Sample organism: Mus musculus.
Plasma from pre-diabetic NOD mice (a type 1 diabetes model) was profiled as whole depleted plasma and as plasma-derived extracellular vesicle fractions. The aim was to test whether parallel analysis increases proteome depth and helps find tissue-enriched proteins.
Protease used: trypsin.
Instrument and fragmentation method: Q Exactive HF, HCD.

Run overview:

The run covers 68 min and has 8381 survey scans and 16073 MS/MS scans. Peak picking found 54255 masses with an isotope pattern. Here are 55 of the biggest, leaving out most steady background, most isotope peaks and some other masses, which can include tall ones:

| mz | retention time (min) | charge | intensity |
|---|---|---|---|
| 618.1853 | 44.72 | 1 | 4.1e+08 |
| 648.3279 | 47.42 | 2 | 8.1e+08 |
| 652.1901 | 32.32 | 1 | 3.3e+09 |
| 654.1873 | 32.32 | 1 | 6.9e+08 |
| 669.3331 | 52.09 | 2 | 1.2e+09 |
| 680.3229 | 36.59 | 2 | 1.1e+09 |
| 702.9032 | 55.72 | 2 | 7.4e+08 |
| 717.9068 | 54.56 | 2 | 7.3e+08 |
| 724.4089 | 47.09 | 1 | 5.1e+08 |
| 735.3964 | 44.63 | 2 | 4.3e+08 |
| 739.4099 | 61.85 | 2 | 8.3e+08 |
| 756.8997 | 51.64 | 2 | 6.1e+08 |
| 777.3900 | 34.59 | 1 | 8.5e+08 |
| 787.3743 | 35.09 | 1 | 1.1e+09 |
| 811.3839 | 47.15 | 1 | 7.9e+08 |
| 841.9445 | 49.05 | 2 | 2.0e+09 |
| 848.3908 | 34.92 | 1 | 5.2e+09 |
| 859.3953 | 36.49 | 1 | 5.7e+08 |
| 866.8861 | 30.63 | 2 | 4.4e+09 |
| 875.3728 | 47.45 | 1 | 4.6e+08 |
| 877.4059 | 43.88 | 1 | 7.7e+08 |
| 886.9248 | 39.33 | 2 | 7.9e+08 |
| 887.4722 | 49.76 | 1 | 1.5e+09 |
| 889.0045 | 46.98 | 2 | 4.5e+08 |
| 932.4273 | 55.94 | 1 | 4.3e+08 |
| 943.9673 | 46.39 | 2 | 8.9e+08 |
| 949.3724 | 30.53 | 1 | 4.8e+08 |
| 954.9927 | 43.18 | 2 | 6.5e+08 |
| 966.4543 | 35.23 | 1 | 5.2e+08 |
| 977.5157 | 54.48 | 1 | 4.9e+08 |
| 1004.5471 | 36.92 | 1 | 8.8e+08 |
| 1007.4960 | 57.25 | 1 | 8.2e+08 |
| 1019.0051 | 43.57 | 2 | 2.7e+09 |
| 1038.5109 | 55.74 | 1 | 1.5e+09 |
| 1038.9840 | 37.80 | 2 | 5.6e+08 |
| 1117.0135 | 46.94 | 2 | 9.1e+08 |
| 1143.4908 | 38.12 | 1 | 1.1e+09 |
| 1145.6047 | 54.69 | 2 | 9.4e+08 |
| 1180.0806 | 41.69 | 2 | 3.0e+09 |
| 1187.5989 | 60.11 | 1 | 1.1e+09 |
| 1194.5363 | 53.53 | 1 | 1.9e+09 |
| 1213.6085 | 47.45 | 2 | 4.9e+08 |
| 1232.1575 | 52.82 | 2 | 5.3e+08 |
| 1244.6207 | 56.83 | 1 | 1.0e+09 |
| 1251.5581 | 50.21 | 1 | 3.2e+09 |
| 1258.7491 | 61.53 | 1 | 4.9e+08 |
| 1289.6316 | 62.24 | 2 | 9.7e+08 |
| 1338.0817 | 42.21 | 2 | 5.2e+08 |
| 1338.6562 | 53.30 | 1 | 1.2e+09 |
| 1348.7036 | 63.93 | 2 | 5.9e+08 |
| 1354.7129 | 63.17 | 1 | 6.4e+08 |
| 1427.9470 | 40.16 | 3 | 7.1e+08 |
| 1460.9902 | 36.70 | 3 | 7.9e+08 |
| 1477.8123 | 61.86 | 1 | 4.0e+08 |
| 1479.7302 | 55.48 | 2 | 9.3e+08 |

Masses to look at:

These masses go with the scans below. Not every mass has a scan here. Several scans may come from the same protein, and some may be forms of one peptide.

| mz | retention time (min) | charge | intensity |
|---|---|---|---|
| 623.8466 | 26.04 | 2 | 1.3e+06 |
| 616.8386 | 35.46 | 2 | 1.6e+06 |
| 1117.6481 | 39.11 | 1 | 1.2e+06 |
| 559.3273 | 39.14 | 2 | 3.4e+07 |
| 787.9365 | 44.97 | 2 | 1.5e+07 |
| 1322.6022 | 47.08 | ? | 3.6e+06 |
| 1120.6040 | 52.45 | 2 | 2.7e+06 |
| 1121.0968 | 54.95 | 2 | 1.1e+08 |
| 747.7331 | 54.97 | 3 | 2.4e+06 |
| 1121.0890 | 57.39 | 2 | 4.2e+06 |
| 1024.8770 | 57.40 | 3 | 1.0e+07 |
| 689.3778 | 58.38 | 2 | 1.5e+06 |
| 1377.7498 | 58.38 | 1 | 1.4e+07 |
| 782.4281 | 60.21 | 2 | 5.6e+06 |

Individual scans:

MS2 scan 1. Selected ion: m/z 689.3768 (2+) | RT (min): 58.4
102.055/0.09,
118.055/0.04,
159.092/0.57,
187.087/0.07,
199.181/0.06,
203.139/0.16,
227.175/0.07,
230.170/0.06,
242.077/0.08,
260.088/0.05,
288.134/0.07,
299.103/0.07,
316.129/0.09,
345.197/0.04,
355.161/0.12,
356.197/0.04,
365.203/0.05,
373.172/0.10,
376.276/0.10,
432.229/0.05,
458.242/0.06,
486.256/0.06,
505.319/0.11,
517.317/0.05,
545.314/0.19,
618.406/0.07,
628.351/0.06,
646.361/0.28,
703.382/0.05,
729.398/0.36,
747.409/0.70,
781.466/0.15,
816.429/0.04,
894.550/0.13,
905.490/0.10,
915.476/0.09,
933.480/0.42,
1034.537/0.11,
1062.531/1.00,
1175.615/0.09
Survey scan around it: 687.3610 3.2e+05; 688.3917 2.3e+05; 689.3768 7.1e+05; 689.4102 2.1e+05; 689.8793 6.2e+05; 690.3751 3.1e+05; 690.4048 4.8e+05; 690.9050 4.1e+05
Best hit: (+229.16)-DSITTWEILA, probability 99%
Peak assignments:
  102.055 immonium E
  159.092 immonium W
  199.181 internal-IL-CO
  203.139 y2
  227.175 internal-IL
  230.170 cleaved tag
  288.134 internal-TW
  316.129 internal-WE
  345.197 b1
  432.229 b2
  517.317 a3
  545.314 b3
  628.351 b4-H2O
  646.361 b4
  729.398 b5-H2O
  747.409 b5
  905.490 a6
  915.476 b6-H2O
  933.480 b6
  1034.537 a7
  1062.531 b7
  1175.615 b8

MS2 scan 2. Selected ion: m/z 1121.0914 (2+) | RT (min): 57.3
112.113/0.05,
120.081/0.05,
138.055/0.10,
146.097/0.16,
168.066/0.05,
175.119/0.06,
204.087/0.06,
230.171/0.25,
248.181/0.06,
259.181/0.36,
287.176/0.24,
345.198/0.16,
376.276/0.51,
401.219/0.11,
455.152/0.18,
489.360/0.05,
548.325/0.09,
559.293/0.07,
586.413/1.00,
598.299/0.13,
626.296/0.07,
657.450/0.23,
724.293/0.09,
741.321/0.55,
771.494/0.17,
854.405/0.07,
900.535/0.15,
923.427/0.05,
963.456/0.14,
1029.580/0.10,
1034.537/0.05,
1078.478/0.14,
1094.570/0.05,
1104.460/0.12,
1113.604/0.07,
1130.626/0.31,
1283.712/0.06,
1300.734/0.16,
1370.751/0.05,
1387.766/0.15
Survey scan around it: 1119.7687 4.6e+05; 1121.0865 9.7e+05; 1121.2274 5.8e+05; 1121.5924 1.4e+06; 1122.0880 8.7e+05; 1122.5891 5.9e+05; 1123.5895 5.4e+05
Best hit: (+229.16)-N(+0.98)VDGTAFVIFGVQDGDK(+229.16), probability 65%; or none of these, probability 35%
Peak assignments:
  120.081 immonium F
  230.171 cleaved tag
  345.198 b1
  376.276 y1
  548.325 y3
  559.293 b3
  598.299 b4-H2O
  1034.537 b8
  1094.570 y8

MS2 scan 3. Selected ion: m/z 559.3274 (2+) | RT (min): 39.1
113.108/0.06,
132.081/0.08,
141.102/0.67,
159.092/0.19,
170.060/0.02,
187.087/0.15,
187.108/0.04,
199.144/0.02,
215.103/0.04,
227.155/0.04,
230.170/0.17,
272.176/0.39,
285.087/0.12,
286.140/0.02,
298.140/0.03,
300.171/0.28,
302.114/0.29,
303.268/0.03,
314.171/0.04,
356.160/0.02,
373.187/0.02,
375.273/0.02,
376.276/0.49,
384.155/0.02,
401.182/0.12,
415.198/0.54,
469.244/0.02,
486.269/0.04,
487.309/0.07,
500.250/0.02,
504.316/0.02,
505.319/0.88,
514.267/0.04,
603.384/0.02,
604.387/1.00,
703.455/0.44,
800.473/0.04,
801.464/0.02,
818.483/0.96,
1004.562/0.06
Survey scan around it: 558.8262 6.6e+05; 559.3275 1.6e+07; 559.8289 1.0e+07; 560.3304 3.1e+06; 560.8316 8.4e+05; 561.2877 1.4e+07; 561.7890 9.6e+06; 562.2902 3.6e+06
Best hit: IWDVVEK(+229.16), probability 99%
Peak assignments:
  159.092 immonium W
  187.108 internal-DV-CO
  199.144 internal-VV
  215.103 internal-DV
  230.170 cleaved tag
  272.176 a2
  300.171 b2
  302.114 internal-WD
  314.171 internal-DVV
  376.276 y1
  401.182 internal-WDV
  415.198 b3
  486.269 a4
  487.309 y2-H2O
  500.250 internal-WDVV
  505.319 y2
  514.267 b4
  604.387 y3
  703.455 y4
  800.473 y5-H2O
  801.464 y5-NH3
  818.483 y5
  1004.562 y6

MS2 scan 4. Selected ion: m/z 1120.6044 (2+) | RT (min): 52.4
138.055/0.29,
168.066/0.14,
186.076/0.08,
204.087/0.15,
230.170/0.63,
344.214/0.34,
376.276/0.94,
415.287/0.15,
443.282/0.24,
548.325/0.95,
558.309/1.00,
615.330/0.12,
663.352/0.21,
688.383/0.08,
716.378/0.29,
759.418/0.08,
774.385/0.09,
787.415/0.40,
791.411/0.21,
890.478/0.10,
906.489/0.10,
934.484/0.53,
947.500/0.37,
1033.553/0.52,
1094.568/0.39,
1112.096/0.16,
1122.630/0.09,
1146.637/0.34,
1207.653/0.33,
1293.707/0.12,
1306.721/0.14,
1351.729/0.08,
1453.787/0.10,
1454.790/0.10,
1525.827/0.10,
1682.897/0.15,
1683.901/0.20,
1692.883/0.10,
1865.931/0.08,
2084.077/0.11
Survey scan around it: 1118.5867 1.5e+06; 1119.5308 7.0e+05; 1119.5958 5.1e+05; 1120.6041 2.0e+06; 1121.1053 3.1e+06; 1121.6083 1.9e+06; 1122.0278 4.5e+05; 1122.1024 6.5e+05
Best hit: (+229.16)-NVDGTAFVIFGVQDGDK(+229.16), probability 99%
Peak assignments:
  230.170 cleaved tag
  344.214 b1
  376.276 y1
  415.287 a2
  443.282 b2
  548.325 y3
  558.309 b3
  615.330 b4
  663.352 y4
  688.383 a5
  716.378 b5
  759.418 a6
  774.385 y5-NH3
  787.415 b6
  791.411 y5
  890.478 y6
  906.489 a7
  934.484 b7
  947.500 y7
  1033.553 b8
  1094.568 y8
  1112.096 parent-NH3^2
  1146.637 b9
  1207.653 y9
  1293.707 b10
  1306.721 y10
  1453.787 y11
  1454.790 y11 isotope
  1682.897 y14
  1683.901 y14 isotope
  1692.883 b14

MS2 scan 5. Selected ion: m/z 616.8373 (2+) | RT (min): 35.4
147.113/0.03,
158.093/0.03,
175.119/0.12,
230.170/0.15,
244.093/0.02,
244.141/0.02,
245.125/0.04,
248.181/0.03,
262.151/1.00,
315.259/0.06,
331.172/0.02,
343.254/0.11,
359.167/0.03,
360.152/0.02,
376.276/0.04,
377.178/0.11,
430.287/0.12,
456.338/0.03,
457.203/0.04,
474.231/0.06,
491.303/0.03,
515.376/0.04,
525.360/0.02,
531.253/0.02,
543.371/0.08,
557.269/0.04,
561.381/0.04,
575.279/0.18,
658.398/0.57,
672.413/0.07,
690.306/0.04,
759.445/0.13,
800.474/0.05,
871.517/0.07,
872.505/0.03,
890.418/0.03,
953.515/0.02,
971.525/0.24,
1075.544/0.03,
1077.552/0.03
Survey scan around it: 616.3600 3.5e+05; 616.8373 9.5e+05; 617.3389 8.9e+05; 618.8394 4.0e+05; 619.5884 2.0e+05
Best hit: (+229.16)-LSIN(+0.98)TPN(+0.98)SR, probability 99%
Peak assignments:
  158.093 y1-NH3
  175.119 y1
  230.170 cleaved tag
  244.141 y2-H2O
  245.125 y2-NH3
  262.151 y2
  315.259 a1
  343.254 b1
  359.167 y3-H2O
  360.152 y3-NH3
  377.178 y3
  430.287 b2
  457.203 y4-NH3
  474.231 y4
  515.376 a3
  525.360 b3-H2O
  543.371 b3
  557.269 y5-H2O
  575.279 y5
  658.398 b4
  690.306 y6
  759.445 b5
  890.418 y8
  953.515 b7-H2O
  971.525 b7

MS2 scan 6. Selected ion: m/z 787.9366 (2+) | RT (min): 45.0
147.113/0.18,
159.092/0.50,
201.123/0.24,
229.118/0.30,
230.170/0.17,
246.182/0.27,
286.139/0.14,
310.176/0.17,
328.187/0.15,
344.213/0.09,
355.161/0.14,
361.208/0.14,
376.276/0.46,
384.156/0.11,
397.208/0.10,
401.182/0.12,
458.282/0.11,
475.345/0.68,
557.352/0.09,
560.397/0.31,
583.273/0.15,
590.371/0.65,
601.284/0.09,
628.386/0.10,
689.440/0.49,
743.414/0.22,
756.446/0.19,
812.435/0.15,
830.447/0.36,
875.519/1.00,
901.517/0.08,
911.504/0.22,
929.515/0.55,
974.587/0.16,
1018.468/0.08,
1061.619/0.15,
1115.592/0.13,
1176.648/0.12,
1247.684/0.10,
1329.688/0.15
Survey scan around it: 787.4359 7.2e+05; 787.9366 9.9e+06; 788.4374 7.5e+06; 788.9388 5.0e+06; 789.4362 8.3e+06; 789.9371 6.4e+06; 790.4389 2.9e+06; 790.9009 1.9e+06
Best hit: EVVADSVWVDVK(+229.16), probability 99%
Peak assignments:
  159.092 immonium W
  201.123 a2
  229.118 b2
  230.170 cleaved tag
  286.139 internal-VAD
  310.176 b3-H2O
  328.187 b3
  376.276 y1
  401.182 internal-WVD
  475.345 y2
  583.273 b6-H2O
  590.371 y3
  601.284 b6
  689.440 y4
  875.519 y5
  974.587 y6
  1061.619 y7
  1176.648 y8
  1247.684 y9

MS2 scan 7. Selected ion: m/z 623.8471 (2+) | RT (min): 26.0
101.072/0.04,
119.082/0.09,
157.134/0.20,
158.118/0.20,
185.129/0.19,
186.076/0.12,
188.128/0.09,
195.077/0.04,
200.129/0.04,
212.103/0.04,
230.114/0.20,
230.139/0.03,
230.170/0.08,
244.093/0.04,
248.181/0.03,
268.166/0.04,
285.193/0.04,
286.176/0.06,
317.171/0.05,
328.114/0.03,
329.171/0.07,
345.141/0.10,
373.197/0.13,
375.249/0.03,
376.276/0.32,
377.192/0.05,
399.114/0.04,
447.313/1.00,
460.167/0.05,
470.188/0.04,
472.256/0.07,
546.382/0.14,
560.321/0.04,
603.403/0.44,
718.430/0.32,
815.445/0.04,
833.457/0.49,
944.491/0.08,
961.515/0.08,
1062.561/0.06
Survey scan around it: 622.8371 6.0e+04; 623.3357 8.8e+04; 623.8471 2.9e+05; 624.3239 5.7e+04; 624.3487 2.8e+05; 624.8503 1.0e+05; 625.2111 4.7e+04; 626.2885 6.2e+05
Best hit: ALTQDDGVAK(+229.16), probability 99%
Peak assignments:
  101.072 immonium Q
  157.134 a2
  185.129 b2
  212.103 internal-TQ-H2O
  230.114 internal-TQ
  230.170 cleaved tag
  244.093 internal-QD
  268.166 b3-H2O
  286.176 b3
  345.141 internal-TQD
  376.276 y1
  447.313 y2
  460.167 internal-TQDD
  472.256 y7-H2O^2
  546.382 y3
  603.403 y4
  718.430 y5
  815.445 y6-H2O
  833.457 y6
  944.491 y7-NH3
  961.515 y7
  1062.561 y8

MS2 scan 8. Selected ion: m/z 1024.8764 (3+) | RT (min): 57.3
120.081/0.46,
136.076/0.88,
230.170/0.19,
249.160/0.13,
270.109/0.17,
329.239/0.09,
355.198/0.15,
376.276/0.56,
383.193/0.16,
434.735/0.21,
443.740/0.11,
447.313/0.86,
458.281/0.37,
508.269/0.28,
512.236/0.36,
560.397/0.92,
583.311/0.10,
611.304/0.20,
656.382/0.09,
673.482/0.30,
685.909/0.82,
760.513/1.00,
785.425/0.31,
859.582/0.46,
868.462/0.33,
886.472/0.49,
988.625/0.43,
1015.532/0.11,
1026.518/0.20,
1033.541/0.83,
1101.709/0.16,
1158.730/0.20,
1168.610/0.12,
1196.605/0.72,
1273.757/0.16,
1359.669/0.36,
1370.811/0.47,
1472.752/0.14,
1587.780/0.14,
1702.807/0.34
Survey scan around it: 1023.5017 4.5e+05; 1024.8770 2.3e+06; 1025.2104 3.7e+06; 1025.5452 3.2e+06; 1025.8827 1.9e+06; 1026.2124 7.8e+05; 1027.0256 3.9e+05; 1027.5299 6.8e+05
Best hit: (+229.16)-VEPTETFYYIDDPN(+0.98)GLEVSIIAK(+229.16), probability 99%
Peak assignments:
  120.081 immonium F
  136.076 immonium Y
  230.170 cleaved tag
  270.109 internal-PN(+0.98)G
  329.239 b1
  376.276 y1
  383.193 internal-PN(+0.98)GL
  447.313 y2
  458.281 b2
  512.236 internal-PN(+0.98)GLE
  560.397 y3
  611.304 internal-PN(+0.98)GLEV
  656.382 b4
  673.482 y4
  685.909 y11^2
  760.513 y5
  785.425 b5
  859.582 y6
  868.462 b6-H2O
  886.472 b6
  988.625 y7
  1015.532 b7-H2O
  1033.541 b7
  1101.709 y8
  1158.730 y9
  1168.610 a8
  1196.605 b8
  1273.757 y10
  1359.669 b9
  1370.811 y11
  1472.752 b10
  1587.780 b11
  1702.807 b12

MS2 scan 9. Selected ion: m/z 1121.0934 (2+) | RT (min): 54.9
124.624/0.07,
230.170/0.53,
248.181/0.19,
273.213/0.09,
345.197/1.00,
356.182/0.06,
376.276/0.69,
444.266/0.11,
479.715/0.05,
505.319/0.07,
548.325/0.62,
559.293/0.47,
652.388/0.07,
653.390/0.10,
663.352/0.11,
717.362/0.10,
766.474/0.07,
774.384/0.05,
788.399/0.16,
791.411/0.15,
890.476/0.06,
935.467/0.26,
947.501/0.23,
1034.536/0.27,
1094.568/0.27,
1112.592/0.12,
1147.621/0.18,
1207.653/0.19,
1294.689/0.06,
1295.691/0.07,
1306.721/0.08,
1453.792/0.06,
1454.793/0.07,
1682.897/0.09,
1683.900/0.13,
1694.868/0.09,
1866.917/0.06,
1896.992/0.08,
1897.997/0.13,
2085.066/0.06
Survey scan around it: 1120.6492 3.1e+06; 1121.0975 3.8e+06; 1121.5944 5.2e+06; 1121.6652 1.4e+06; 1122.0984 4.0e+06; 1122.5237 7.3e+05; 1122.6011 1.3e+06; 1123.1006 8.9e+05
Compared with scan 4, the neutral mass is about 0.98 Da heavier. Recurring here: scan 4's y5, y6, y7, y8, y9, y10, y11 and y14. Moved by the same mass: scan 4's b1 to 345.197, b2 to 444.266, b3 to 559.293, b5 to 717.362, b6 to 788.399.
Best hit: (+229.16)-N(+0.98)VDGTAFVIFGVQDGDK(+229.16), probability 99%
Peak assignments:
  230.170 cleaved tag
  345.197 b1
  376.276 y1
  444.266 b2
  548.325 y3
  559.293 b3
  663.352 y4
  717.362 b5
  774.384 y5-NH3
  788.399 b6
  791.411 y5
  890.476 y6
  935.467 b7
  947.501 y7
  1034.536 b8
  1094.568 y8
  1112.592 parent-NH3^2
  1147.621 b9
  1207.653 y9
  1294.689 b10
  1295.691 b10 isotope
  1306.721 y10
  1453.792 y11
  1454.793 y11 isotope
  1682.897 y14
  1683.900 y14 isotope
  1896.992 y16
  1897.997 y16 isotope

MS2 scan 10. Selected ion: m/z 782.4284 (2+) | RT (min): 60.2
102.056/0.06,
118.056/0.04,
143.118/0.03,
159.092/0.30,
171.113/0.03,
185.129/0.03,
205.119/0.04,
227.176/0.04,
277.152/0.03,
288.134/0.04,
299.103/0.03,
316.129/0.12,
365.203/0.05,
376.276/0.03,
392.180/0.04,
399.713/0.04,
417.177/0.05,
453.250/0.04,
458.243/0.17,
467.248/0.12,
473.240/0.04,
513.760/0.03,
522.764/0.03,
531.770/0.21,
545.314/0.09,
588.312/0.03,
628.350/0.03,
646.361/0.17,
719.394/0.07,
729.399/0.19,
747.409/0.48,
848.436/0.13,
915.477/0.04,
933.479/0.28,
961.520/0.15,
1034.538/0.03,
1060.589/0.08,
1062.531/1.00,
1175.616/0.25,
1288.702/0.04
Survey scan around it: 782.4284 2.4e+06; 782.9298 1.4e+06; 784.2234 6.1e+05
Compared with scan 1, this peptide measures about 186.10 Da heavier. The peaks in common include that scan's b3, b4, b5, b7 and b8.
Best hit: (+229.16)-DSITTWEILAVS, probability 99%
Peak assignments:
  102.056 immonium E
  143.118 internal-AV-CO
  159.092 immonium W
  171.113 internal-AV
  185.129 internal-LA
  205.119 y2
  227.176 internal-IL
  288.134 internal-TW
  316.129 internal-WE
  417.177 internal-TWE
  545.314 b3
  628.350 b4-H2O
  646.361 b4
  729.399 b5-H2O
  747.409 b5
  915.477 b6-H2O
  1034.538 a7
  1062.531 b7
  1175.616 b8
  1288.702 b9

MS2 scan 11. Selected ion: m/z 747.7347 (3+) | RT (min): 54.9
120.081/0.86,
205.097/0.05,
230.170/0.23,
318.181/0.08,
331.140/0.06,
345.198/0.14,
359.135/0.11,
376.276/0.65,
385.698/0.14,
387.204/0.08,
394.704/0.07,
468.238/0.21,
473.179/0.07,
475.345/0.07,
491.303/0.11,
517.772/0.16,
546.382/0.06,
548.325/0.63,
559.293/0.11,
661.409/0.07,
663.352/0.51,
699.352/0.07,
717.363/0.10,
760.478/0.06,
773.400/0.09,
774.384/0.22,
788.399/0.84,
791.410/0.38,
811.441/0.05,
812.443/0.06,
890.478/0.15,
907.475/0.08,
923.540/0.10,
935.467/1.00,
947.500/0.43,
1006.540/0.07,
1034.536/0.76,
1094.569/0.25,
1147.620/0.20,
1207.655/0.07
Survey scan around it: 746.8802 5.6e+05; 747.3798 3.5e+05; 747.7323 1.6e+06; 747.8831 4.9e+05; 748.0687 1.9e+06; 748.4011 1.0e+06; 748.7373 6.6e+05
The same neutral mass as scan 9, at another charge and at about the same time. Shared peaks include scan 9's y1, y3, y4, y5, y6, y7, y8 and y9.
Best hit: (+229.16)-N(+0.98)VDGTAFVIFGVQDGDK(+229.16), probability 99%
Peak assignments:
  120.081 immonium F
  205.097 internal-FG
  230.170 cleaved tag
  318.181 internal-AFV
  345.198 b1
  376.276 y1
  387.204 y5-H2O^2
  491.303 y2
  548.325 y3
  559.293 b3
  663.352 y4
  699.352 b5-H2O
  717.363 b5
  773.400 y5-H2O
  774.384 y5-NH3
  788.399 b6
  791.410 y5
  890.478 y6
  907.475 a7
  935.467 b7
  947.500 y7
  1006.540 a8
  1034.536 b8
  1094.569 y8
  1147.620 b9
  1207.655 y9

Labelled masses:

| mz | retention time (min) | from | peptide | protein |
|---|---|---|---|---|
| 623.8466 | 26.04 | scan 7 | ALTQDDGVAK(+229.16) | C3 |
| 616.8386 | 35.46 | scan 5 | (+229.16)-LSIN(+0.98)TPN(+0.98)SR | C3 |
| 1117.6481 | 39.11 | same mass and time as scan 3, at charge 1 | IWDVVEK(+229.16) | C3 |
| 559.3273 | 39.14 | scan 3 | IWDVVEK(+229.16) | C3 |
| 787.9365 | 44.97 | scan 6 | EVVADSVWVDVK(+229.16) | C3 |
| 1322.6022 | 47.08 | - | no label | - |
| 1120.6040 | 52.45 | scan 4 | (+229.16)-NVDGTAFVIFGVQDGDK(+229.16) | C3 |
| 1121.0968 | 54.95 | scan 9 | (+229.16)-N(+0.98)VDGTAFVIFGVQDGDK(+229.16) | C3 |
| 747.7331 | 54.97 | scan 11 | (+229.16)-N(+0.98)VDGTAFVIFGVQDGDK(+229.16) | C3 |
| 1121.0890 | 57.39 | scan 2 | (+229.16)-N(+0.98)VDGTAFVIFGVQDGDK(+229.16) (uncertain) | C3, if the peptide is right |
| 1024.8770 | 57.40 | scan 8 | (+229.16)-VEPTETFYYIDDPN(+0.98)GLEVSIIAK(+229.16) | C3 |
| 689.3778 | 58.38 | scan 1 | (+229.16)-DSITTWEILA | C3 |
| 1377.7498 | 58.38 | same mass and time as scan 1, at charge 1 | (+229.16)-DSITTWEILA | C3 |
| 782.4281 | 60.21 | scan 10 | (+229.16)-DSITTWEILAVS | C3 |

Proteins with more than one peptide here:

- Scans 1, 3, 4, 5, 6, 7, 8, 9, 10 and 11: 8 peptides of Complement C3 (C3, P01027). These scans cover residues 237-259, 265-281, 399-417, 545-556, 615-621 and 797-808 of its 1663 residues. Scan 2 may belong here too.